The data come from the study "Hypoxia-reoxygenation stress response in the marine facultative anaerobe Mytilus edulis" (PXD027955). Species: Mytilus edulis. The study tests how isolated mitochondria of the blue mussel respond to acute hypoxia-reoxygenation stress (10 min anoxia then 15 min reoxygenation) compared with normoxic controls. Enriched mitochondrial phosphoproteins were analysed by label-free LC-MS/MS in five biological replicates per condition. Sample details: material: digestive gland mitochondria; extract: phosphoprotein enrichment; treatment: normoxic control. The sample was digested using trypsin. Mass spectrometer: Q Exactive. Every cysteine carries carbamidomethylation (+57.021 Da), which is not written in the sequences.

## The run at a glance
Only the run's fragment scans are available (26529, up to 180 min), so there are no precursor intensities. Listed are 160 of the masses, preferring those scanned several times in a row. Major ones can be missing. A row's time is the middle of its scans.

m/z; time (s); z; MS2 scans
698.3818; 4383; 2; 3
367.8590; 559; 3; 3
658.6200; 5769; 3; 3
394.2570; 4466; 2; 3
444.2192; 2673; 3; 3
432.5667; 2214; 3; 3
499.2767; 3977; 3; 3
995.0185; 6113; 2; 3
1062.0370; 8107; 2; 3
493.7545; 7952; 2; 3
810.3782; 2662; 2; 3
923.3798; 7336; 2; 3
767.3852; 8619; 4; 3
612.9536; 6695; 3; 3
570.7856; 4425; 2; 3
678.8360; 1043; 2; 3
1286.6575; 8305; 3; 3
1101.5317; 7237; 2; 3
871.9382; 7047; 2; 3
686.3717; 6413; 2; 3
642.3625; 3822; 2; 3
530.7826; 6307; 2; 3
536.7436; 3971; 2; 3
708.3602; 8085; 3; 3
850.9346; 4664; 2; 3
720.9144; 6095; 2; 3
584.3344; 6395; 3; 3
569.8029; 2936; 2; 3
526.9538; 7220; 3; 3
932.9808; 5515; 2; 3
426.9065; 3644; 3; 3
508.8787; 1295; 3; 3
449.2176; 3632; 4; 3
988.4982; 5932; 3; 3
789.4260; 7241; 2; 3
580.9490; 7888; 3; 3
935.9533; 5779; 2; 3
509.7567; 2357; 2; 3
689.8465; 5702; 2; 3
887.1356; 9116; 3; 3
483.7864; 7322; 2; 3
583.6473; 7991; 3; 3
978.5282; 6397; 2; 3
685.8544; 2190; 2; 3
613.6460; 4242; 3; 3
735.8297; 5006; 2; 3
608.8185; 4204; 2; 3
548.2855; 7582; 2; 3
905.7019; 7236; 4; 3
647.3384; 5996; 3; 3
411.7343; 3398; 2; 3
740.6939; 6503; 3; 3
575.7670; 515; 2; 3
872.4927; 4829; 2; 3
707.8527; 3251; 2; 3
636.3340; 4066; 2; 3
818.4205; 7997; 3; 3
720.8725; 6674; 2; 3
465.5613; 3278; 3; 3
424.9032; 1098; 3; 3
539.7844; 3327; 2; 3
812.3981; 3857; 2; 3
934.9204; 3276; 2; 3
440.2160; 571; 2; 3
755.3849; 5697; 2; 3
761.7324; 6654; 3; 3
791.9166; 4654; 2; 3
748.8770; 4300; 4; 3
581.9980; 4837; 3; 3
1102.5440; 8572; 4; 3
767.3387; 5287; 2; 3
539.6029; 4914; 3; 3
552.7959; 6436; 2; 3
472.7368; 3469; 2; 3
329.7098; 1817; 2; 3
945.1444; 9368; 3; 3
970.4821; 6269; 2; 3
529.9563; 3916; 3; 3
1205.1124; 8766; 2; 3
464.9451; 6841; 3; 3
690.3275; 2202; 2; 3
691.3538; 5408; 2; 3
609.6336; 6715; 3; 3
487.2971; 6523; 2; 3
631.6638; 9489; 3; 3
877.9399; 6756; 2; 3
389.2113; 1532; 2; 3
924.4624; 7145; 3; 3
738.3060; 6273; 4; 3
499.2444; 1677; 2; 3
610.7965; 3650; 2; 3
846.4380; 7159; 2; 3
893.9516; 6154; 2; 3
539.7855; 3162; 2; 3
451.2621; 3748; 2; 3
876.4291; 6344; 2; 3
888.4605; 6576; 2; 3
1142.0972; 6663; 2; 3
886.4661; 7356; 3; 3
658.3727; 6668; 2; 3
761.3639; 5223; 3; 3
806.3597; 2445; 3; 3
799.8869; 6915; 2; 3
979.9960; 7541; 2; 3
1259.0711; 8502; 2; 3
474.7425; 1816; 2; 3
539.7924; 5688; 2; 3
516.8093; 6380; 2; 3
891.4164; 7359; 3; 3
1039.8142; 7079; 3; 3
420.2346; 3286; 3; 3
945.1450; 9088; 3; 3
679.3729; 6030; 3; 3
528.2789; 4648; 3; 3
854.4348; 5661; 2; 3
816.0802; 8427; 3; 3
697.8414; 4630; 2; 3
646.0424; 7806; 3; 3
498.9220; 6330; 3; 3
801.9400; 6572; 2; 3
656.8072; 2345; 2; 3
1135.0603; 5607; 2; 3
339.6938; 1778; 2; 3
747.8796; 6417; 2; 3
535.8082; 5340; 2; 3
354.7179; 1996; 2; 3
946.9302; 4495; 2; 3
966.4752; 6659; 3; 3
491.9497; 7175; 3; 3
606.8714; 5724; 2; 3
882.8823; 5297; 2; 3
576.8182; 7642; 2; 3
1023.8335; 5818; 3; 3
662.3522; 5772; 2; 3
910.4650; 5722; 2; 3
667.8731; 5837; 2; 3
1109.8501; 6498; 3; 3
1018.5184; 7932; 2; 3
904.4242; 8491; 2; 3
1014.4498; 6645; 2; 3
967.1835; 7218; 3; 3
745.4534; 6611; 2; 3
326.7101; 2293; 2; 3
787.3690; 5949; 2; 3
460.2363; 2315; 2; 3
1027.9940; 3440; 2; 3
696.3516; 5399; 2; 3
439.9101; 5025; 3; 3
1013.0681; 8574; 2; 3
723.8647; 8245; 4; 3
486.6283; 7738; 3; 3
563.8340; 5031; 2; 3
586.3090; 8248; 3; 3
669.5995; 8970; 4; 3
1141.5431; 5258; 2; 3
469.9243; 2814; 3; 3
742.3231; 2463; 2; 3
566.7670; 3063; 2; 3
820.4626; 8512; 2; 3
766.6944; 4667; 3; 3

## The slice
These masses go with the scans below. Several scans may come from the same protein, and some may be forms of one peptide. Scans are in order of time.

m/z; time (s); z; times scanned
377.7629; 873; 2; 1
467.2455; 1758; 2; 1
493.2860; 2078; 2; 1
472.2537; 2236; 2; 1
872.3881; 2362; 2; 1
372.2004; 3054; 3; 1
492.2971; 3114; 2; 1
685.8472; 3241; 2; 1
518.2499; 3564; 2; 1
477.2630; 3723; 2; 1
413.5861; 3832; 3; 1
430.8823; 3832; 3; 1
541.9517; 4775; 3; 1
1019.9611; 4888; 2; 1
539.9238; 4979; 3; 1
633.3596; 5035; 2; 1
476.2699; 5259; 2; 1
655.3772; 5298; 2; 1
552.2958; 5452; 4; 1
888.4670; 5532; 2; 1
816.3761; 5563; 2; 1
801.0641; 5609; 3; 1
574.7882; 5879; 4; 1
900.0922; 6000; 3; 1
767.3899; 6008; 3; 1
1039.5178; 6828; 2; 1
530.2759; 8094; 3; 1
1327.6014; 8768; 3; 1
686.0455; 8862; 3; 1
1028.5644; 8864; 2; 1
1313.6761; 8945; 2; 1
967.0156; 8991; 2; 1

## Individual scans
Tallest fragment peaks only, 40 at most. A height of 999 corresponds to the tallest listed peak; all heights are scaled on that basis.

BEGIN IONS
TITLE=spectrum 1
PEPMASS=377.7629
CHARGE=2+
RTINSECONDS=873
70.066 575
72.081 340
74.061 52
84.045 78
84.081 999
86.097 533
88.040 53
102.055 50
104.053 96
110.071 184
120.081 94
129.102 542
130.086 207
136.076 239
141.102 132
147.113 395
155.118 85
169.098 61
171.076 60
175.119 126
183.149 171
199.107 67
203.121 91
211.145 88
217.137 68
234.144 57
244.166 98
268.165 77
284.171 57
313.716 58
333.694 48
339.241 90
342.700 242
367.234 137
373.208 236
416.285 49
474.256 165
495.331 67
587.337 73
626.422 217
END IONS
Peaks accounted for: 147.113 -> y1 +K, 416.285 -> y4 +GVI, 626.422 -> y6 +PL, 313.716 -> y6^2+, 339.241 -> b3 +KPL, 495.331 -> b5 +GV, 129.102 -> y1-18, 130.086 -> y1-17, 268.165 -> internal PLG, 367.234 -> internal PLGV, 70.066 -> immonium P, 72.081 -> immonium V, 84.081 -> immonium K-17, 86.097 -> immonium L/I
Candidates:
1. KPLGVIK: good, 95%
Protein: SLC37A1_2 (MEDL_52844, A0A8S3UAH7)

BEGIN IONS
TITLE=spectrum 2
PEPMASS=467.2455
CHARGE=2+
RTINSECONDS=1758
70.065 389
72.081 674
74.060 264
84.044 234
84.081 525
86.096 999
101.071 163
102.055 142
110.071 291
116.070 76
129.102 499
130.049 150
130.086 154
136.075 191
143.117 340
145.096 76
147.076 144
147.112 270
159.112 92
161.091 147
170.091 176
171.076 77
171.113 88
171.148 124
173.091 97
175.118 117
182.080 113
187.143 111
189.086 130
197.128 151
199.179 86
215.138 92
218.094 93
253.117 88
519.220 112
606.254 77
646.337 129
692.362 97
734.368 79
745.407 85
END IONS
Peaks accounted for: 147.112 -> y1 +K, 646.337 -> y5, 745.407 -> y6 +V, 189.086 -> b2 +TS, 129.102 -> y1-18, 130.086 -> y1-17, 171.076 -> b2-18, 74.060 -> a1, 161.091 -> a2, 72.081 -> immonium V, 84.044 -> immonium E-18, 84.081 -> immonium K-17, 86.096 -> immonium L/I, 101.071 -> immonium Q, 102.055 -> immonium E
Candidates:
1. TSVEEQIK: good, 90%
Protein: Coiled-coil domain-containing protein 189 (MEDL_54780, A0A8S3U9V2)

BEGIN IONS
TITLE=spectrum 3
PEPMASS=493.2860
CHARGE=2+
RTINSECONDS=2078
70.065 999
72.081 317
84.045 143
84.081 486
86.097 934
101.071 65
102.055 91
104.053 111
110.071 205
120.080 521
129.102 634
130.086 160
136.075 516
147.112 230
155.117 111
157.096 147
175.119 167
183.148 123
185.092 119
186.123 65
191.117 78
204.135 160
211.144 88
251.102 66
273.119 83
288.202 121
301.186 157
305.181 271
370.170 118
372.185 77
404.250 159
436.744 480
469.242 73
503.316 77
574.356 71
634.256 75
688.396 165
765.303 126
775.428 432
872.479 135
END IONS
Peaks accounted for: 147.112 -> y1 +K, 204.135 -> y2 +G, 305.181 -> y3 +T, 404.250 -> y4 +V, 503.316 -> y5 +V, 574.356 -> y6 +A, 688.396 -> y7 +N, 775.428 -> y8 +S, 872.479 -> y9 +P, 436.744 -> y9^2+, 211.144 -> b2 +LP, 129.102 -> y1-18, 130.086 -> y1-17, 186.123 -> y2-18, 183.148 -> a2, 157.096 -> internal PS-28, 185.092 -> internal PS, 273.119 -> internal SNA, 370.170 -> internal PSNA, 372.185 -> internal SNAV, 469.242 -> internal PSNAV, 70.065 -> immonium P, 72.081 -> immonium V, 84.081 -> immonium K-17, 86.097 -> immonium L/I
Candidates:
1. LPSNAVVTGK: firm, 99%
Protein: MFI2 (MEDL_31881, A0A8S3SAT8)

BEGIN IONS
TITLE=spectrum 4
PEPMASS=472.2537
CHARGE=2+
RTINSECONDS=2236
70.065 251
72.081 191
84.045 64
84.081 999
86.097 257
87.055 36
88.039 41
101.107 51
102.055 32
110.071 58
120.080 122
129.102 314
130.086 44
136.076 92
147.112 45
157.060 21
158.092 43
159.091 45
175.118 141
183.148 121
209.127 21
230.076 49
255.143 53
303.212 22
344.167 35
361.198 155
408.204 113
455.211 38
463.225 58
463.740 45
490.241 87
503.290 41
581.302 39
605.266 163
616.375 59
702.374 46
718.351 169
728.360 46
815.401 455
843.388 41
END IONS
Peaks accounted for: 175.118 -> y1 +R, 361.198 -> y2 +W, 490.241 -> y3 +E, 605.266 -> y4 +D, 718.351 -> y5 +I, 815.401 -> y6 +P, 408.204 -> y6^2+, 158.092 -> y1-17, 344.167 -> y2-17, 209.127 -> b2-17, 101.107 -> a1, 463.740 -> parent-17^2+, 455.211 -> internal PIDE, 70.065 -> immonium P, 84.045 -> immonium E-18, 84.081 -> immonium K-17, 86.097 -> immonium L/I, 88.039 -> immonium D, 102.055 -> immonium E, 159.091 -> immonium W
Candidates:
1. KPIDEWR: firm, 99%
Protein: MFI2 (MEDL_31881, A0A8S3SAT8)

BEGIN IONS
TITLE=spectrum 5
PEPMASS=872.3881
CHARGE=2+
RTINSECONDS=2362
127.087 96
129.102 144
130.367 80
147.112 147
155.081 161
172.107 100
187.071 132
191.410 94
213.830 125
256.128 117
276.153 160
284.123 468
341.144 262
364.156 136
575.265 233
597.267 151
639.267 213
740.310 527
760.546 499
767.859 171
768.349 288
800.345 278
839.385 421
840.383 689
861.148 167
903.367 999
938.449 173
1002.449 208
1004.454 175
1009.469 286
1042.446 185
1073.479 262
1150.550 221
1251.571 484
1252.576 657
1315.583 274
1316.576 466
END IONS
Peaks accounted for: 147.112 -> y1 +K, 276.153 -> y2 +E, 639.267 -> y5 +SM(+15.99)E, 740.310 -> y6 +T, 903.367 -> y7 +Y, 1002.449 -> y8 +V, 1073.479 -> y9 +A, 1315.583 -> y12 +GGQ, 840.383 -> b10, 129.102 -> y1-18, 575.265 -> y5-64, 938.449 -> y8-64, 284.123 -> internal PGE, 341.144 -> internal GPGE, 1316.576 -> y12 isotope
Candidates:
1. SGPGEGGQAVYTSM(+15.99)EEK at M+1: firm, 98%
Protein: Polypeptide N-acetylgalactosaminyltransferase (MEDL_39365, A0A8S3T3A1)

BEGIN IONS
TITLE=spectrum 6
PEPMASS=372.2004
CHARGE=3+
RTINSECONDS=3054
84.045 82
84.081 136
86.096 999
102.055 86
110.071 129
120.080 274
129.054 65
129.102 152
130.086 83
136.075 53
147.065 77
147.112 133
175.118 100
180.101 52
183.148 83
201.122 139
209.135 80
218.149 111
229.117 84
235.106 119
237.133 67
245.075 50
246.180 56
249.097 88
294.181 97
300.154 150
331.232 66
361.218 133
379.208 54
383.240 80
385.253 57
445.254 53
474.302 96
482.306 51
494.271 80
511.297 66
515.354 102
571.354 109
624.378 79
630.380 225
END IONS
Peaks accounted for: 147.112 -> y1 +K, 246.180 -> y2 +V, 383.240 -> y3 +H, 511.297 -> y4 +Q, 624.378 -> y5 +I, 229.117 -> b2 +VE, 129.102 -> y1-18, 130.086 -> y1-17, 494.271 -> y4-17, 201.122 -> a2, 237.133 -> internal HV, 245.075 -> internal ED, 379.208 -> internal IQH, 84.045 -> immonium E-18, 84.081 -> immonium K-17, 86.096 -> immonium L/I, 102.055 -> immonium E, 110.071 -> immonium H, 120.080 -> immonium F
Candidates:
1. VEDFIQHVK: firm, 99%
Protein: protein-tyrosine-phosphatase (MEDL_35517, A0A8S3SVN4)

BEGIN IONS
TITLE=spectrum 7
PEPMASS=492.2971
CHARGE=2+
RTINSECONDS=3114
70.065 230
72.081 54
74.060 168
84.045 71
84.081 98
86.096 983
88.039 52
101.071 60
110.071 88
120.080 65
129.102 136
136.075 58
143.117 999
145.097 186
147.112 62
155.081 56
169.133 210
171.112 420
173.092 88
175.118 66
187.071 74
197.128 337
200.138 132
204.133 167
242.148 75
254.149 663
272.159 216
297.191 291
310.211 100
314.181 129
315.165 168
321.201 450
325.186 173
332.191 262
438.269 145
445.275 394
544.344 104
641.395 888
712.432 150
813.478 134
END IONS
Peaks accounted for: 147.112 -> y1 +K, 204.133 -> y2 +G, 332.191 -> y3 +Q, 445.275 -> y4 +I, 544.344 -> y5 +V, 641.395 -> y6 +P, 321.201 -> y6^2+, 712.432 -> y7 +A, 813.478 -> y8 +T, 171.112 -> b2 +GL, 272.159 -> b3 +T, 129.102 -> y1-18, 314.181 -> y3-18, 315.165 -> y3-17, 254.149 -> b3-18, 325.186 -> b4-18, 143.117 -> a2, 145.097 -> internal TA-28, 155.081 -> internal TA-18, 169.133 -> internal PV-28, 173.092 -> internal TA, 197.128 -> internal PV, 242.148 -> internal IQ, 310.211 -> internal PVI, 438.269 -> internal PVIQ, 70.065 -> immonium P, 72.081 -> immonium V, 74.060 -> immonium T, 84.045 -> immonium Q-17, 84.081 -> immonium K-17, 86.096 -> immonium L/I, 101.071 -> immonium Q
Candidates:
1. GLTAPVIQGK: firm, 99%
Protein: glutaryl-CoA dehydrogenase (ETF) (MEDL_34585, A0A8S3SK48)

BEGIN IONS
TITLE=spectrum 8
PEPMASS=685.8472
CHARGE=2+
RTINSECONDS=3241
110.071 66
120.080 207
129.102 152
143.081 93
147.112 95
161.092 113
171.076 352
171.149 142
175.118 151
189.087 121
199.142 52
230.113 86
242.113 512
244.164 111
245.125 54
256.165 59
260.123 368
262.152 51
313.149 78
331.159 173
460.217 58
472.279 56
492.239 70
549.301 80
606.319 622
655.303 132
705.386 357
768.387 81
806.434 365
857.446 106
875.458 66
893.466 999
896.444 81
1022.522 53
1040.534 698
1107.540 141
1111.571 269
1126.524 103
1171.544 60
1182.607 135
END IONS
Peaks accounted for: 175.118 -> y1 +R, 262.152 -> y2 +S, 549.301 -> y5 +STV, 606.319 -> y6 +G, 705.386 -> y7 +V, 806.434 -> y8 +T, 893.466 -> y9 +S, 1040.534 -> y10 +F, 1111.571 -> y11 +A, 1182.607 -> y12 +A, 189.087 -> b2 +TS, 260.123 -> b3 +A, 331.159 -> b4 +A, 245.125 -> y2-17, 875.458 -> y9-18, 1022.522 -> y10-18, 171.076 -> b2-18, 242.113 -> b3-18, 313.149 -> b4-18, 460.217 -> b5-18, 161.092 -> a2, 143.081 -> internal AA, 230.113 -> internal SAA, 120.080 -> immonium F
Candidates:
1. TSAAFSTVGSTVSR: firm, 99%
Protein: Tumor protein D54 (MEDL_47213, A0A8S3TTF4)

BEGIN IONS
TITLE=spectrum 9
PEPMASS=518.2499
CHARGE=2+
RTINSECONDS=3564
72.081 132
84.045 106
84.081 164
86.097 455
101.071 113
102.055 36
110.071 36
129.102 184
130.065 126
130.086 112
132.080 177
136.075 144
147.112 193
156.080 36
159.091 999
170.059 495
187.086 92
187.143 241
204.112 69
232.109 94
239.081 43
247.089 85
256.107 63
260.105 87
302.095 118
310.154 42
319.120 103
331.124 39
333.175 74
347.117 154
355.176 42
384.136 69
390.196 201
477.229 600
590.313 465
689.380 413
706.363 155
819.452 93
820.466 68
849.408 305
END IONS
Peaks accounted for: 147.112 -> y1 +K, 333.175 -> y3 +GE, 390.196 -> y4 +G, 477.229 -> y5 +S, 590.313 -> y6 +I, 689.380 -> y7 +V, 849.408 -> y8 +C, 347.117 -> b2 +WC, 129.102 -> y1-18, 130.086 -> y1-17, 187.086 -> y4-17^2+, 319.120 -> a2, 232.109 -> internal CV-28, 260.105 -> internal CV, 331.124 -> internal SGGE, 72.081 -> immonium V, 84.045 -> immonium E-18, 84.081 -> immonium K-17, 86.097 -> immonium L/I, 102.055 -> immonium E, 159.091 -> immonium W
Candidates:
1. WCVISGGEK: firm, 99%
Protein: MFI2 (MEDL_31881, A0A8S3SAT8)

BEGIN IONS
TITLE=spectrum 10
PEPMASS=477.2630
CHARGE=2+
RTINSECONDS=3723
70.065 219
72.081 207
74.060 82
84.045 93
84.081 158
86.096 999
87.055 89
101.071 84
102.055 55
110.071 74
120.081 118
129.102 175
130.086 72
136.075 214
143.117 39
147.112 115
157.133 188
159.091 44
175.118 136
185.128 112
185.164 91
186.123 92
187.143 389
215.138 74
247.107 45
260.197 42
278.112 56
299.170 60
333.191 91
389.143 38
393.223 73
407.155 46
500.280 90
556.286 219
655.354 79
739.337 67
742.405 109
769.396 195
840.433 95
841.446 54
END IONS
Peaks accounted for: 175.118 -> y1 +R, 393.223 -> y3 +FA, 556.286 -> y4 +Y, 655.354 -> y5 +V, 769.396 -> y6 +N, 840.433 -> y7 +A, 185.128 -> b2 +LA, 299.170 -> b3 +N, 157.133 -> a2, 72.081 -> immonium V, 86.096 -> immonium L/I, 87.055 -> immonium N, 120.081 -> immonium F, 136.075 -> immonium Y
Candidates:
1. LANVYFAR: firm, 99%
Protein: Retinol dehydrogenase 14,Retinol dehydrogenase 12,Retinol dehydrogenase 13,Retinol dehydrogenase 11 (MEDL_18728, A0A8S3RBU4)

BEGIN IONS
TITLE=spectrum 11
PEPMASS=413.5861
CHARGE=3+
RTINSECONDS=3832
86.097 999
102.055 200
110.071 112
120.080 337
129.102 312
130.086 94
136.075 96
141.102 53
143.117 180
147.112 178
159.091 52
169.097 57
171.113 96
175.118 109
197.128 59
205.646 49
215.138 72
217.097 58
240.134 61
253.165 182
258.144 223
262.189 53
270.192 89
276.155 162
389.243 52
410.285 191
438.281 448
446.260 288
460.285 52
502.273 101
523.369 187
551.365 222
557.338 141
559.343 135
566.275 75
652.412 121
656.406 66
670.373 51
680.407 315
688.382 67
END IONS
Peaks accounted for: 147.112 -> y1 +K, 276.155 -> y2 +E, 446.260 -> y4 +GI, 559.343 -> y5 +I, 688.382 -> y6 +E, 270.192 -> b2 +IR, 438.281 -> b4 +PA, 551.365 -> b5 +I, 680.407 -> b6 +E, 129.102 -> y1-18, 130.086 -> y1-17, 258.144 -> y2-18, 670.373 -> y6-18, 253.165 -> b2-17, 175.118 -> b3-18^2+, 410.285 -> a4, 523.369 -> a5, 652.412 -> a6, 141.102 -> internal PA-28, 143.117 -> internal IG-28, 169.097 -> internal PA, 171.113 -> internal IG, 86.097 -> immonium L/I, 102.055 -> immonium E
Candidates:
1. IRPAIEIGIEK: firm, 99%
Protein: Receptor ligand binding region domain-containing protein (MEDL_33540, A0A8S3SN18)

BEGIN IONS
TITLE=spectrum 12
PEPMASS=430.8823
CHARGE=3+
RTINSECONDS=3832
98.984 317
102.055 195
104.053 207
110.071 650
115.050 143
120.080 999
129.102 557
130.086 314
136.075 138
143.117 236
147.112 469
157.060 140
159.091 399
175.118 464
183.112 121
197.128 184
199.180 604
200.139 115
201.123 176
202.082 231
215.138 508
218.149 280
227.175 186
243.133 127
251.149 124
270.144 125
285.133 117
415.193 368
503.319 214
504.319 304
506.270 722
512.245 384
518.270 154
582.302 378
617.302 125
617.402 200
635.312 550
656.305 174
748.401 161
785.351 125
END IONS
Peaks accounted for: 147.112 -> y1 +K, 518.270 -> y4 +HFS, 202.082 -> b2 +SN, 129.102 -> y1-18, 130.086 -> y1-17, 102.055 -> immonium E, 110.071 -> immonium H, 120.080 -> immonium F
Candidates:
1. SNLETDLHFSK: good, 90%
Protein: SLC37A1_2 (MEDL_52844, A0A8S3UAH7)

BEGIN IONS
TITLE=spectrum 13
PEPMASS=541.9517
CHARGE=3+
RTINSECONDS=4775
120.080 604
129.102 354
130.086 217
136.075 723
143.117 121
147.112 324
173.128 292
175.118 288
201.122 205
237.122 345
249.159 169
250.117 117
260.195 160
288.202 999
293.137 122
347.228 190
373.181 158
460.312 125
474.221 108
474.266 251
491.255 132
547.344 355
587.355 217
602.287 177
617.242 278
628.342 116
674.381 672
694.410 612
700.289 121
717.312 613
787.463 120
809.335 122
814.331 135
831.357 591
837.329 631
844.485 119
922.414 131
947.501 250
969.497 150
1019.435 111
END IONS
Peaks accounted for: 147.112 -> y1 +K, 260.195 -> y2 +L, 347.228 -> y3 +S, 460.312 -> y4 +L, 547.344 -> y5 +S, 694.410 -> y6 +F, 373.181 -> b3 +RSE, 602.287 -> b5 +TQ, 717.312 -> b6 +D, 831.357 -> b7 +N, 129.102 -> y1-18, 130.086 -> y1-17, 293.137 -> b5-17^2+, 700.289 -> b6-17, 814.331 -> b7-17, 120.080 -> immonium F
Candidates:
1. RSETQDNVFSLSLK: firm, 99%
Protein: SH2 domain-containing protein (MEDL_60493, A0A8S3USY5)

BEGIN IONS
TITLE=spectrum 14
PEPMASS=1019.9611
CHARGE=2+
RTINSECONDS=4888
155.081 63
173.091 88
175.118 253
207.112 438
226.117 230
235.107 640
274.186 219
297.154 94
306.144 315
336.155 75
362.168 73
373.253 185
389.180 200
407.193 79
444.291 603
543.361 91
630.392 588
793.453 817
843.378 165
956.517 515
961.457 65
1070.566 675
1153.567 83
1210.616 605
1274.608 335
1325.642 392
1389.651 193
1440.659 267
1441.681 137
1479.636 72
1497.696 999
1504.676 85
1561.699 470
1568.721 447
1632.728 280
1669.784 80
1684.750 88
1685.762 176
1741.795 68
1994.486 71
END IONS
Peaks accounted for: 175.118 -> y1 +R, 274.186 -> y2 +V, 373.253 -> y3 +V, 444.291 -> y4 +A, 543.361 -> y5 +V, 630.392 -> y6 +S, 793.453 -> y7 +Y, 956.517 -> y8 +Y, 1070.566 -> y9 +N, 1274.608 -> y11 +GM(+15.99), 1389.651 -> y12 +D, 1504.676 -> y13 +D, 1561.699 -> y14 +G, 1632.728 -> y15 +A, 235.107 -> b2 +YA, 306.144 -> b3 +A, 407.193 -> b4 +T, 1210.616 -> y11-64, 1325.642 -> y12-64, 1497.696 -> y14-64, 1568.721 -> y15-64, 1669.784 -> y16-64, 389.180 -> b4-18, 207.112 -> a2, 155.081 -> internal AT-18, 173.091 -> internal AT
Candidates:
1. YAATAGDDGM(+15.99)NYYSVAVVR: firm, 99%
Protein: MFI2 (MEDL_31881, A0A8S3SAT8)

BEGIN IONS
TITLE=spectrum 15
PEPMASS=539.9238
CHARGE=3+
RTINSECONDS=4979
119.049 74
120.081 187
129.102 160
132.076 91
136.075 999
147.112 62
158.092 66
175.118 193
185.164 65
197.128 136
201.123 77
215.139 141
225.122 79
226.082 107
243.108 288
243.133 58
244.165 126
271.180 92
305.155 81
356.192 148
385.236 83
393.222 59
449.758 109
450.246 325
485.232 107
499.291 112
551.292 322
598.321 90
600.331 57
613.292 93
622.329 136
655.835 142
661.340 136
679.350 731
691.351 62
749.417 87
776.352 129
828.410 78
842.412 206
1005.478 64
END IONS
Peaks accounted for: 175.118 -> y1 +R, 393.222 -> y3 +AF, 450.246 -> y4 +G, 551.292 -> y5 +T, 622.329 -> y6 +A, 679.350 -> y7 +G, 842.412 -> y8 +Y, 1005.478 -> y9 +Y, 243.108 -> b2 +NQ, 356.192 -> b3 +I, 485.232 -> b4 +E, 613.292 -> b5 +Q, 776.352 -> b6 +Y, 158.092 -> y1-17, 661.340 -> y7-18, 226.082 -> b2-17, 215.139 -> internal IE-28, 225.122 -> internal IE-18, 243.133 -> internal IE, 120.081 -> immonium F, 136.075 -> immonium Y
Candidates:
1. NQIEQYYGATGAFR: firm, 99%
Protein: MFI2 (MEDL_31881, A0A8S3SAT8)

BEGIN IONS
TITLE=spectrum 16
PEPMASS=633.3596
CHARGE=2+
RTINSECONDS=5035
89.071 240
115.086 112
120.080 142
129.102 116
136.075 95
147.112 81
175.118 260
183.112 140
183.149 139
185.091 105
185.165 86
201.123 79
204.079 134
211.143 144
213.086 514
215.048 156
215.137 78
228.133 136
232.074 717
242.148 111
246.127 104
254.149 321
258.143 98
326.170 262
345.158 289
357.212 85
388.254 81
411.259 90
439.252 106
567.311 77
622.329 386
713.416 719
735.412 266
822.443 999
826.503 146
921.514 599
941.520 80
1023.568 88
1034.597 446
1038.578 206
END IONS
Peaks accounted for: 147.112 -> y1 +K, 388.254 -> y3 +IQ, 713.416 -> y6 +PLD, 357.212 -> y6^2+, 826.503 -> y7 +I, 941.520 -> y8 +D, 1038.578 -> y9 +P, 228.133 -> b2 +IN, 129.102 -> y1-18, 258.143 -> y2-17
Candidates:
1. INPDIPLDIQK: firm, 99%
Protein: SH2 domain-containing protein (MEDL_60493, A0A8S3USY5)

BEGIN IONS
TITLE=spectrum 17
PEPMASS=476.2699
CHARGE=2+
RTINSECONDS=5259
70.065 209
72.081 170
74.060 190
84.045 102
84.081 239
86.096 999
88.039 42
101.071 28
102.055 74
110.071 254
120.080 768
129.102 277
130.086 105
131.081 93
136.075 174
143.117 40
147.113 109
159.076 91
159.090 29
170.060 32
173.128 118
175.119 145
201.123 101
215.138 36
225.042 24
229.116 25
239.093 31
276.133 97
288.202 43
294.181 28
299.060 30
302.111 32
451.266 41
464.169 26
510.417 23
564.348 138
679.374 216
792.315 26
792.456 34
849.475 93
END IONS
Peaks accounted for: 175.119 -> y1 +R, 288.202 -> y2 +L, 451.266 -> y3 +Y, 564.348 -> y4 +L, 679.374 -> y5 +D, 792.456 -> y6 +L, 849.475 -> y7 +G, 159.076 -> b2 +TG, 74.060 -> a1, 131.081 -> a2, 201.123 -> internal LD-28, 229.116 -> internal LD, 86.096 -> immonium L/I, 88.039 -> immonium D, 136.075 -> immonium Y
Candidates:
1. TGLDLYLR at M+1: tentative, 50%
2. TGIDLYLR at M+1: tentative, 50%
These differ only by I and L, which have the same mass.
Protein: TBCD (MEDL_13426, A0A8S3QP85)

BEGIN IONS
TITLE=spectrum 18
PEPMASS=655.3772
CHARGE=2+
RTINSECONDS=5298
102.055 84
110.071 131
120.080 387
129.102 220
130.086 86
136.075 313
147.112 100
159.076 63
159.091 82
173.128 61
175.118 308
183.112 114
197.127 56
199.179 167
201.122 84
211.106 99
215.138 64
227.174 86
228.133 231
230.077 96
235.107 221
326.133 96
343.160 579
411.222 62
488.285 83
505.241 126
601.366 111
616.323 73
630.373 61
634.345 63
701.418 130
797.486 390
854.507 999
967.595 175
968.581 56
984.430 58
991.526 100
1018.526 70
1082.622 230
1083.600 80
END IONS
Peaks accounted for: 175.118 -> y1 +R, 488.285 -> y4 +VVD, 601.366 -> y5 +I, 797.486 -> y7 +PV, 854.507 -> y8 +G, 967.595 -> y9 +I, 1082.622 -> y10 +D, 228.133 -> b2 +LN, 343.160 -> b3 +D, 211.106 -> b2-17, 326.133 -> b3-17, 197.127 -> internal PV, 230.077 -> internal ND
Candidates:
1. LNDIGPVIVVDR: firm, 99%
Protein: protein-tyrosine-phosphatase (MEDL_35517, A0A8S3SVN4)

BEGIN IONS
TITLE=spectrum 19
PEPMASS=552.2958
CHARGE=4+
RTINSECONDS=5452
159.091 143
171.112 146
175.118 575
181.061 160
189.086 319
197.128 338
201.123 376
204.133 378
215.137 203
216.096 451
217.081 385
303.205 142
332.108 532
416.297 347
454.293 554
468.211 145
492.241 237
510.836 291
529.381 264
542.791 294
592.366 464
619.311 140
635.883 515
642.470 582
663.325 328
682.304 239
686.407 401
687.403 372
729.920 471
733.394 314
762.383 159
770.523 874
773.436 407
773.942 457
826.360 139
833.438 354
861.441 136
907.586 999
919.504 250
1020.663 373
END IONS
Peaks accounted for: 175.118 -> y1 +R, 416.297 -> y3 +LK, 529.381 -> y4 +L, 642.470 -> y5 +L, 770.523 -> y6 +Q, 907.586 -> y7 +H, 454.293 -> y7^2+, 1020.663 -> y8 +L, 510.836 -> y8^2+, 592.366 -> y9^2+ +Y, 635.883 -> y10^2+ +S, 686.407 -> y11^2+ +T, 729.920 -> y12^2+ +S, 773.436 -> y13^2+ +S, 216.096 -> b2 +SQ, 189.086 -> internal ST, 201.123 -> internal LS, 217.081 -> internal SE, 332.108 -> internal SED, 773.942 -> y13^2+ isotope
Candidates:
1. SQSEDLSSTSYLHQLLLKR at M+1: firm, 99%
Protein: E1.3.3.6 (MEDL_4434, A0A8S3Q1E4)

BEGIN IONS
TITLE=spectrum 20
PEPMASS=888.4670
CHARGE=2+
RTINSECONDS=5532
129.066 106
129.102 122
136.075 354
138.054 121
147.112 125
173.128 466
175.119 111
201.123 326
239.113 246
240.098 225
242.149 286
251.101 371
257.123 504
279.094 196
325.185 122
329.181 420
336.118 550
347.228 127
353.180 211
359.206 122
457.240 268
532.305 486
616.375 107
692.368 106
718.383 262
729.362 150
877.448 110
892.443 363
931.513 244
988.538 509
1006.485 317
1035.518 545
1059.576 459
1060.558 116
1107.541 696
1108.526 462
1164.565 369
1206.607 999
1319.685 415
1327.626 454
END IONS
Peaks accounted for: 147.112 -> y1 +K, 347.228 -> y3 +SI, 532.305 -> y5 +GQ, 718.383 -> y6 +W, 892.443 -> y8 +SS, 1006.485 -> y9 +N, 1107.541 -> y10 +T, 1206.607 -> y11 +V, 1319.685 -> y12 +I, 201.123 -> b2 +SI, 329.181 -> b3 +Q, 457.240 -> b4 +Q, 129.102 -> y1-18, 173.128 -> a2, 242.149 -> internal IQ, 257.123 -> internal QQ
Candidates:
1. SIQQIVTNSSWGQSIK: firm, 99%
Protein: Phosphatidate cytidylyltransferase, mitochondrial (MEDL_48241, A0A8S3TYR4)

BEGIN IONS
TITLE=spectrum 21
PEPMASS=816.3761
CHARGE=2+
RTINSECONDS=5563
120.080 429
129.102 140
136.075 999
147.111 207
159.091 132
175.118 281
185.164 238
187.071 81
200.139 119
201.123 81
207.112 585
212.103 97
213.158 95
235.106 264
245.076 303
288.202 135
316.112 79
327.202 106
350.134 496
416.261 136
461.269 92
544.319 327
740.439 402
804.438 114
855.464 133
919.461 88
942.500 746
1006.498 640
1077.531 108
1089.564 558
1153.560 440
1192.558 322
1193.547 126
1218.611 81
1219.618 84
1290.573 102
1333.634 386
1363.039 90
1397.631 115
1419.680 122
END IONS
Peaks accounted for: 175.118 -> y1 +R, 288.202 -> y2 +L, 416.261 -> y3 +Q, 544.319 -> y4 +Q, 804.438 -> y6 +M(+15.99)I, 919.461 -> y7 +D, 1006.498 -> y8 +S, 1153.560 -> y9 +F, 1397.631 -> y11 +DE, 235.106 -> b2 +YA, 350.134 -> b3 +D, 740.439 -> y6-64, 855.464 -> y7-64, 942.500 -> y8-64, 1089.564 -> y9-64, 1218.611 -> y10-64, 1333.634 -> y11-64, 207.112 -> a2, 187.071 -> internal AD, 245.076 -> internal DE, 316.112 -> internal ADE, 120.080 -> immonium F, 136.075 -> immonium Y, 1219.618 -> y10-64 isotope
Candidates:
1. YADEFSDM(+15.99)IQQLR: firm, 99%
Protein: BAK (MEDL_66489, A0A8S3VCB8)

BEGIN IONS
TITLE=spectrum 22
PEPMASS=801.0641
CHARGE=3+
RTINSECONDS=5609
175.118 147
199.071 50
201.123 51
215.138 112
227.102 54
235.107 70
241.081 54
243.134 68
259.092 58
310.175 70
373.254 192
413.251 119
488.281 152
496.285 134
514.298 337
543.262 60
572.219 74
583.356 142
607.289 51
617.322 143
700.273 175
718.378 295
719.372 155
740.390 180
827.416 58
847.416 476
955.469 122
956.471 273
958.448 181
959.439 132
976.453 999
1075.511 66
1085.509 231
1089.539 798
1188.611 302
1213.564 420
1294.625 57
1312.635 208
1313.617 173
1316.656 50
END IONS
Peaks accounted for: 175.118 -> y1 +R, 373.254 -> y3 +VV, 488.281 -> y4 +D, 617.322 -> y5 +E, 718.378 -> y6 +T, 847.416 -> y7 +E, 976.453 -> y8 +E, 1089.539 -> y9 +I, 1188.611 -> y10 +V, 1316.656 -> y11 +Q, 413.251 -> b4, 514.298 -> b5 +T, 740.390 -> b7 +PE, 827.416 -> b8 +S, 956.471 -> b9 +E, 1085.509 -> b10 +E, 543.262 -> b10^2+, 1213.564 -> b11 +Q, 607.289 -> b11^2+, 1312.635 -> b12 +V, 958.448 -> y8-18, 959.439 -> y8-17, 496.285 -> b5-18, 1294.625 -> b12-18, 201.123 -> internal VT, 215.138 -> internal IE-28, 227.102 -> internal PE, 241.081 -> internal EE-18, 243.134 -> internal IE, 259.092 -> internal EE, 572.219 -> internal PESEE, 700.273 -> internal PESEEQ
Candidates:
1. KGQVTPESEEQVIEETEDVVR: firm, 99%
Protein: BAK (MEDL_66489, A0A8S3VCB8)

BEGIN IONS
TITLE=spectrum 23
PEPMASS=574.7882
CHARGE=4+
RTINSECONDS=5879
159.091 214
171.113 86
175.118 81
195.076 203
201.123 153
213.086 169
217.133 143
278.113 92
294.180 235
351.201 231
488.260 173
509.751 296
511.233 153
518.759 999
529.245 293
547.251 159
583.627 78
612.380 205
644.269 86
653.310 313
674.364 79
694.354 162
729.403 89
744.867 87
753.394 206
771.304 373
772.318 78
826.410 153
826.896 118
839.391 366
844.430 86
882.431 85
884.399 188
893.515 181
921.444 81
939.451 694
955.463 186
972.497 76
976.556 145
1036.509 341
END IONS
Peaks accounted for: 294.180 -> y2 +FK, 351.201 -> y3 +G, 488.260 -> y4 +H, 729.403 -> y6 +LQ, 844.430 -> y7 +D, 826.410 -> y13^2+, 583.627 -> y14^3+ +P, 547.251 -> b5, 955.463 -> y8-17, 529.245 -> b5-18, 653.310 -> b11-18^2+
Candidates:
1. QM(+15.99)GITPFQEFKQDLQHGFK at M+1: good, 90%
Protein: Tumor protein D54 (MEDL_47213, A0A8S3TTF4)

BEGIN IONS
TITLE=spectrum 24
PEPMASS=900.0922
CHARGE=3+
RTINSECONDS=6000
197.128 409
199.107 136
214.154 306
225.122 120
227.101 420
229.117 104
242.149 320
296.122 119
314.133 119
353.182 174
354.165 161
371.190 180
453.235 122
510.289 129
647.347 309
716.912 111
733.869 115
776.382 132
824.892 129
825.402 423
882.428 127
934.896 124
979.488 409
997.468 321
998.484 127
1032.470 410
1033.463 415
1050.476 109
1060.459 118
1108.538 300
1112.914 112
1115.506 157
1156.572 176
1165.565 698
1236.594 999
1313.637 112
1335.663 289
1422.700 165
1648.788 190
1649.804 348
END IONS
Peaks accounted for: 510.289 -> y4, 647.347 -> y5 +H, 979.488 -> y8 +FGQ, 1108.538 -> y9 +E, 1165.565 -> y10 +G, 1236.594 -> y11 +A, 1335.663 -> y12 +V, 1422.700 -> y13 +S, 776.382 -> y14^2+ +E, 1648.788 -> y15 +P, 824.892 -> y15^2+, 882.428 -> y16^2+ +D, 1033.463 -> y20^2+, 242.149 -> b2 +QL, 371.190 -> b3 +E, 1050.476 -> b10, 225.122 -> b2-17, 353.182 -> b3-18, 354.165 -> b3-17, 453.235 -> b4-17, 1032.470 -> b10-18, 214.154 -> a2, 199.107 -> internal PE-28, 227.101 -> internal PE, 229.117 -> internal EV, 296.122 -> internal PES-18, 314.133 -> internal PES, 1649.804 -> y15 isotope
Candidates:
1. QLEVYTSGGDPESVAGEFGQHSLYK: firm, 99%
Protein: Eukaryotic translation initiation factor 3 subunit L (MEDL_34572, A0A8S3SM99)

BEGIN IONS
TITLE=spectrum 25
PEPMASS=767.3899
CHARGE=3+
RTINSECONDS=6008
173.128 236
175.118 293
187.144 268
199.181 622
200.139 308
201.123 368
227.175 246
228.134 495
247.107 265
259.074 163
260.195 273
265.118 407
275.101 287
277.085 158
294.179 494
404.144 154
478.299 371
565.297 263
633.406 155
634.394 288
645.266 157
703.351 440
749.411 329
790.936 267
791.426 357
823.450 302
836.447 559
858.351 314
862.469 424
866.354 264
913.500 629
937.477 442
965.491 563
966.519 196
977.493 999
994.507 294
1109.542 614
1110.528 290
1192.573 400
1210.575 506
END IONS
Peaks accounted for: nothing assigned
Candidates: no confident match

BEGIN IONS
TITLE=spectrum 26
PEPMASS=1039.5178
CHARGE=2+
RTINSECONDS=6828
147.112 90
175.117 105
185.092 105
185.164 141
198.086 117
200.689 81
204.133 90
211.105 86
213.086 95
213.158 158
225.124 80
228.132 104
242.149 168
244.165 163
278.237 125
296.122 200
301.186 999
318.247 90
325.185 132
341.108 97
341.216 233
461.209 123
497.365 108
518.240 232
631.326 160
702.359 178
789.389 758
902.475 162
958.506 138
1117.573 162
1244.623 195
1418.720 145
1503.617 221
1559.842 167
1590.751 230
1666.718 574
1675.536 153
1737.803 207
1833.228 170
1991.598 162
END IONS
Peaks accounted for: 147.112 -> y1 +K, 204.133 -> y2 +G, 301.186 -> y3 +P, 461.209 -> y4 +C, 518.240 -> y5 +G, 631.326 -> y6 +L, 702.359 -> y7 +A, 789.389 -> y8 +S, 902.475 -> y9 +I, 1244.623 -> y12 +QDV, 1590.751 -> y16, 1737.803 -> y17 +F, 213.158 -> b2 +IV, 341.216 -> b3 +Q, 185.164 -> a2, 228.132 -> internal VQ, 242.149 -> internal ALG
Candidates:
1. IVQFGDSSQDVISALGCPGK: firm, 99%
Protein: UPF0183 protein C16orf70 homolog,UPF0183 protein CG7083,UPF0183 protein C16orf70 (MEDL_50813, A0A8S3TWT3)

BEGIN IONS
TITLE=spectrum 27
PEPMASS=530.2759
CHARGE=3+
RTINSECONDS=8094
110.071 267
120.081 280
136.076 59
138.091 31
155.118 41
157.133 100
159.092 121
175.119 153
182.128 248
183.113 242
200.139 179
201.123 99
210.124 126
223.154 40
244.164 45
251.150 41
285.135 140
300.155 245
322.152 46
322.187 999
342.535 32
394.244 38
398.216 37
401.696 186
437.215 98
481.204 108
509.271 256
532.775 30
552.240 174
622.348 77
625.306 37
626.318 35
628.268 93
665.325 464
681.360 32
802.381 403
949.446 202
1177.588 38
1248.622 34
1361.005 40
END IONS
Peaks accounted for: 175.119 -> y1 +R, 322.187 -> y2 +F, 437.215 -> y3 +D, 552.240 -> y4 +D, 665.325 -> y5 +L, 802.381 -> y6 +H, 401.696 -> y6^2+, 949.446 -> y7 +F, 210.124 -> b2-18, 394.244 -> b4-18, 509.271 -> b5-18, 622.348 -> b6-18, 625.306 -> b11-18^2+, 200.139 -> a2, 223.154 -> internal HL-28, 251.150 -> internal HL, 285.135 -> internal FH, 300.155 -> internal LAD, 398.216 -> internal IFH, 481.204 -> internal HLDD, 110.071 -> immonium H, 120.081 -> immonium F
Candidates:
1. QVLADIFHLDDFR: firm, 99%
Protein: Coiled-coil domain-containing protein 189 (MEDL_54780, A0A8S3U9V2)

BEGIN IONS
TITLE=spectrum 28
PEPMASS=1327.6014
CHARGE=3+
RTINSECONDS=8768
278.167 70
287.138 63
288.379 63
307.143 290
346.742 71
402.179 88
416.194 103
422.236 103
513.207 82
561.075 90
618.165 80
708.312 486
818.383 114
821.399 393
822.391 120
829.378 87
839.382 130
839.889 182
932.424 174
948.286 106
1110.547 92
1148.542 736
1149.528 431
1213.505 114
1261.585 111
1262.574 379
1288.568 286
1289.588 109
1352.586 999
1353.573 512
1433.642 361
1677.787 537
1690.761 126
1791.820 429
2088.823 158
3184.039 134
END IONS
Peaks accounted for: 307.143 -> y2 +CK, 708.312 -> y5 +CQL, 821.399 -> y6 +I, 1148.542 -> y9 +PTE, 1262.574 -> y10 +N, 1433.642 -> y12 +GN, 1677.787 -> y14 +PF, 839.382 -> y14^2+, 818.383 -> b7, 932.424 -> b8 +N, 1352.586 -> b11 +M(+15.99)CL, 1690.761 -> b15, 1791.820 -> b16 +T, 1288.568 -> b11-64, 402.179 -> internal ICQ, 416.194 -> internal NPFG, 839.889 -> y14^2+ isotope
Candidates:
1. AVTDFFHNM(+15.99)CLPGALTSFYNPFGNNPTEICQLCK at M+1: good, 85%
2. another sequence or form: speculative, 15%
Protein: MFI2 (MEDL_31881, A0A8S3SAT8)

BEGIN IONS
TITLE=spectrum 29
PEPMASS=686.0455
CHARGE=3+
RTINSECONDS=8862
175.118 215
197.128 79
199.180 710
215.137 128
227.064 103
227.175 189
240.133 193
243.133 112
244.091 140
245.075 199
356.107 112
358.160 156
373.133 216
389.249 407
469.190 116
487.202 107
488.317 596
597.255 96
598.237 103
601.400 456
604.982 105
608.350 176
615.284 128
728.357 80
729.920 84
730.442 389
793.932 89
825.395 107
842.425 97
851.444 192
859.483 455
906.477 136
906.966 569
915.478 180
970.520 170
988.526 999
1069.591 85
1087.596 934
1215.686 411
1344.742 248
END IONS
Peaks accounted for: 175.118 -> y1 +R, 389.249 -> y3 +TL, 488.317 -> y4 +V, 601.400 -> y5 +I, 730.442 -> y6 +E, 859.483 -> y7 +E, 988.526 -> y8 +E, 1087.596 -> y9 +V, 1215.686 -> y10 +K, 608.350 -> y10^2+, 1344.742 -> y11 +E, 793.932 -> y13^2+ +EL, 851.444 -> y14^2+ +D, 915.478 -> y15^2+ +Q, 227.175 -> b2 +LL, 728.357 -> b12^2+, 970.520 -> y8-18, 1069.591 -> y9-18, 906.477 -> y15-18^2+, 906.966 -> y15-17^2+, 199.180 -> a2, 197.128 -> internal TL-18, 215.137 -> internal TL, 227.064 -> internal DE-18, 243.133 -> internal EL, 244.091 -> internal QD, 245.075 -> internal DE, 358.160 -> internal DEL, 373.133 -> internal QDE, 487.202 -> internal DELE
Candidates:
1. LLQDELEKVEEEIVTLR: firm, 99%
Protein: Tumor protein D54 (MEDL_47213, A0A8S3TTF4)

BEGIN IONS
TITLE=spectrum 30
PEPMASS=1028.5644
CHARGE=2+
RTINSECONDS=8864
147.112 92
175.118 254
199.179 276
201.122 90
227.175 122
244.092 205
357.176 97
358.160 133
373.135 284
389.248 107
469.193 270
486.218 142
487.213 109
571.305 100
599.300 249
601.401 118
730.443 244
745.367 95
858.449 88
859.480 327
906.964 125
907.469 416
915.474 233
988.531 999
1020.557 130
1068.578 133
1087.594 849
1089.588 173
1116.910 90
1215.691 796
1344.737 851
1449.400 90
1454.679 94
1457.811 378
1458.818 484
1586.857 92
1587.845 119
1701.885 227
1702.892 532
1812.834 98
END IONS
Same neutral mass as scan 29, in a different charge state and at about the same time. Shared peaks include scan 29's y5, y6, y7, y8, y9, y10, y11 and y15^2+.
Peaks accounted for: 175.118 -> y1 +R, 389.248 -> y3 +TL, 601.401 -> y5 +IV, 730.443 -> y6 +E, 859.480 -> y7 +E, 988.531 -> y8 +E, 1087.594 -> y9 +V, 1215.691 -> y10 +K, 1344.737 -> y11 +E, 1457.811 -> y12 +L, 1586.857 -> y13 +E, 1701.885 -> y14 +D, 915.474 -> y15^2+ +Q, 227.175 -> b2 +LL, 599.300 -> b5 +QDE, 906.964 -> y15-17^2+, 199.179 -> a2, 571.305 -> a5, 201.122 -> internal VT, 244.092 -> internal QD, 357.176 -> internal LQD, 358.160 -> internal DEL, 373.135 -> internal QDE, 486.218 -> internal LQDE, 1458.818 -> y12 isotope
Candidates:
1. LLQDELEKVEEEIVTLR: firm, 99%
Protein: Tumor protein D54 (MEDL_47213, A0A8S3TTF4)

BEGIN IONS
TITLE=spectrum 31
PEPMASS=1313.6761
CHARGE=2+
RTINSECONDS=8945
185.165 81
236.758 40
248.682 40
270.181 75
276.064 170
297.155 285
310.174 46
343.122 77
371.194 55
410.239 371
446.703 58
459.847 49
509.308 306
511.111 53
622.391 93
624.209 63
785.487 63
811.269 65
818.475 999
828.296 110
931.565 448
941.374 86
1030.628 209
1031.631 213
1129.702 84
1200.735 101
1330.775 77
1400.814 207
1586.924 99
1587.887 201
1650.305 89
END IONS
Peaks accounted for: 310.174 -> y2 +YK, 818.475 -> y7, 931.565 -> y8 +L, 1030.628 -> y9 +V, 1129.702 -> y10 +V, 1200.735 -> y11 +A, 1400.814 -> y13 +AE, 270.181 -> b3 +VIG, 185.165 -> a2, 276.064 -> internal CD, 297.155 -> internal PAQ, 371.194 -> internal AEAV, 410.239 -> internal LPAQ, 509.308 -> internal PAQLV, 1031.631 -> y9 isotope
Candidates:
1. VIGFCDYNAWAEAVVLPAQLVYK: good, 90%
Protein: Synaptic vesicle membrane protein VAT-1,Synaptic vesicle membrane protein VAT-1 homolog-like,Synaptic vesicle membrane protein VAT-1 homolog (MEDL_63081, A0A8S3VCN7)

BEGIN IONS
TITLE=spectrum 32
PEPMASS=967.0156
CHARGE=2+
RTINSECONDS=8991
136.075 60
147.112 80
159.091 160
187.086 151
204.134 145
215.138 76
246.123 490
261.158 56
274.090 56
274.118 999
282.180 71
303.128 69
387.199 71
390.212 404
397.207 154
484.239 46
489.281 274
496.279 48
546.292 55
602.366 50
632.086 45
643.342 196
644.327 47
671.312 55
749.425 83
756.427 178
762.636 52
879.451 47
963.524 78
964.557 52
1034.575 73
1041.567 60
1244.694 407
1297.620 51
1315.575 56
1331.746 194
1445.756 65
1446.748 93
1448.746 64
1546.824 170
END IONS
Peaks accounted for: 147.112 -> y1 +K, 204.134 -> y2 +G, 390.212 -> y3 +W, 489.281 -> y4 +V, 602.366 -> y5 +I, 749.425 -> y6 +F, 963.524 -> y8 +DV, 1034.575 -> y9 +A, 1244.694 -> y11 +PI, 1331.746 -> y12 +S, 1445.756 -> y13 +N, 1546.824 -> y14 +T, 274.118 -> b2 +SW, 387.199 -> b3 +I, 671.312 -> b6-18, 246.123 -> a2, 215.138 -> internal IT, 261.158 -> internal FI, 282.180 -> internal PIA, 303.128 -> internal TNS, 397.207 -> internal PIAD, 496.279 -> internal PIADV, 643.342 -> internal PIADVF, 159.091 -> immonium W, 1446.748 -> y13 isotope
Candidates:
1. SWITNSPIADVFIVWGK: firm, 99%
Protein: glutaryl-CoA dehydrogenase (ETF) (MEDL_34585, A0A8S3SK48)

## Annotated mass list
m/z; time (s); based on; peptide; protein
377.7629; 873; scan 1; KPLGVIK; SLC37A1_2 (A0A8S3UAH7)
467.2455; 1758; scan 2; TSVEEQIK; Coiled-coil domain-containing protein 189 (A0A8S3U9V2)
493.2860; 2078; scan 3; LPSNAVVTGK; MFI2 (A0A8S3SAT8)
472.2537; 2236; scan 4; KPIDEWR; MFI2 (A0A8S3SAT8)
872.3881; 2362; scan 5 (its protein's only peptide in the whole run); SGPGEGGQAVYTSM(+15.99)EEK at M+1; Polypeptide N-acetylgalactosaminyltransferase (A0A8S3T3A1) (rests on one peptide)
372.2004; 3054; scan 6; VEDFIQHVK; protein-tyrosine-phosphatase (A0A8S3SVN4)
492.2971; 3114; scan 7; GLTAPVIQGK; glutaryl-CoA dehydrogenase (ETF) (A0A8S3SK48)
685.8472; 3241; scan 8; TSAAFSTVGSTVSR; Tumor protein D54 (A0A8S3TTF4)
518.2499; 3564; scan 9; WCVISGGEK; MFI2 (A0A8S3SAT8)
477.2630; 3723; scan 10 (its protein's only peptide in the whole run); LANVYFAR; Retinol dehydrogenase 14,Retinol dehydrogenase 12,Retinol dehydrogenase 13,Retinol dehydrogenase 11 (A0A8S3RBU4) (rests on one peptide)
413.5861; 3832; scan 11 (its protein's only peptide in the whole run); IRPAIEIGIEK; Receptor ligand binding region domain-containing protein (A0A8S3SN18) (rests on one peptide)
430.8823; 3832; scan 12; SNLETDLHFSK; SLC37A1_2 (A0A8S3UAH7)
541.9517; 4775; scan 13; RSETQDNVFSLSLK; SH2 domain-containing protein (A0A8S3USY5)
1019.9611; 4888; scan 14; YAATAGDDGM(+15.99)NYYSVAVVR; MFI2 (A0A8S3SAT8)
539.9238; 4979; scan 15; NQIEQYYGATGAFR; MFI2 (A0A8S3SAT8)
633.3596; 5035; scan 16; INPDIPLDIQK; SH2 domain-containing protein (A0A8S3USY5)
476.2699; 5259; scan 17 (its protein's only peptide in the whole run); TGLDLYLR at M+1 (I or L uncertain); TBCD (A0A8S3QP85) (rests on one peptide)
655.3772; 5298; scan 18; LNDIGPVIVVDR; protein-tyrosine-phosphatase (A0A8S3SVN4)
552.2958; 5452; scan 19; SQSEDLSSTSYLHQLLLKR at M+1; E1.3.3.6 (A0A8S3Q1E4)
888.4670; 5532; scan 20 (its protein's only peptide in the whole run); SIQQIVTNSSWGQSIK; Phosphatidate cytidylyltransferase, mitochondrial (A0A8S3TYR4) (rests on one peptide)
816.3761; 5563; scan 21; YADEFSDM(+15.99)IQQLR; BAK (A0A8S3VCB8)
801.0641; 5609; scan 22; KGQVTPESEEQVIEETEDVVR; BAK (A0A8S3VCB8)
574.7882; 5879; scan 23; QM(+15.99)GITPFQEFKQDLQHGFK at M+1; Tumor protein D54 (A0A8S3TTF4)
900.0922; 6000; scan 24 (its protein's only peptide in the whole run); QLEVYTSGGDPESVAGEFGQHSLYK; Eukaryotic translation initiation factor 3 subunit L (A0A8S3SM99) (rests on one peptide)
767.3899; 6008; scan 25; unknown; -
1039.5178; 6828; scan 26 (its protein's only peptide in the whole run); IVQFGDSSQDVISALGCPGK; UPF0183 protein C16orf70 homolog,UPF0183 protein CG7083,UPF0183 protein C16orf70 (A0A8S3TWT3) (rests on one peptide)
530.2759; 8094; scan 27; QVLADIFHLDDFR; Coiled-coil domain-containing protein 189 (A0A8S3U9V2)
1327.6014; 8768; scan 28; AVTDFFHNM(+15.99)CLPGALTSFYNPFGNNPTEICQLCK at M+1; MFI2 (A0A8S3SAT8)
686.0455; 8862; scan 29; LLQDELEKVEEEIVTLR; Tumor protein D54 (A0A8S3TTF4)
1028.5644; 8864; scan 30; LLQDELEKVEEEIVTLR; Tumor protein D54 (A0A8S3TTF4)
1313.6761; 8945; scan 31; VIGFCDYNAWAEAVVLPAQLVYK; Synaptic vesicle membrane protein VAT-1,Synaptic vesicle membrane protein VAT-1 homolog-like,Synaptic vesicle membrane protein VAT-1 homolog (A0A8S3VCN7)
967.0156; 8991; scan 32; SWITNSPIADVFIVWGK; glutaryl-CoA dehydrogenase (ETF) (A0A8S3SK48)

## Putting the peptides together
- Scans 1 and 12: 2 peptides of SLC37A1_2 (MEDL_52844, A0A8S3UAH7). These scans cover residues 29-46 of its 284 residues.
- Scans 2 and 27: 2 peptides of Coiled-coil domain-containing protein 189 (MEDL_54780, A0A8S3U9V2). These scans cover residues 51-63 and 255-262 of its 293 residues.
- Scans 3, 4, 9, 14, 15 and 28: 6 peptides of MFI2 (MEDL_31881, A0A8S3SAT8). These scans cover residues 9-27, 86-119, 291-299, 471-484, 532-538 and 545-554 of its 627 residues.
- Scans 6 and 18: 2 peptides of protein-tyrosine-phosphatase (MEDL_35517, A0A8S3SVN4). These scans cover residues 625-633 and 1155-1166 of its 1287 residues.
- Scans 7 and 32: 2 peptides of glutaryl-CoA dehydrogenase (ETF) (MEDL_34585, A0A8S3SK48). These scans cover residues 209-225 and 244-253 of its 437 residues.
- Scans 8, 23, 29 and 30: 3 peptides of Tumor protein D54 (MEDL_47213, A0A8S3TTF4). These scans cover residues 54-70, 86-104 and 146-159 of its 224 residues.
- Scans 13 and 16: 2 peptides of SH2 domain-containing protein (MEDL_60493, A0A8S3USY5). These scans cover residues 491-501 and 528-541 of its 601 residues.
- Scans 21 and 22: 2 peptides of BAK (MEDL_66489, A0A8S3VCB8). These scans cover residues 25-45 and 103-115 of its 228 residues.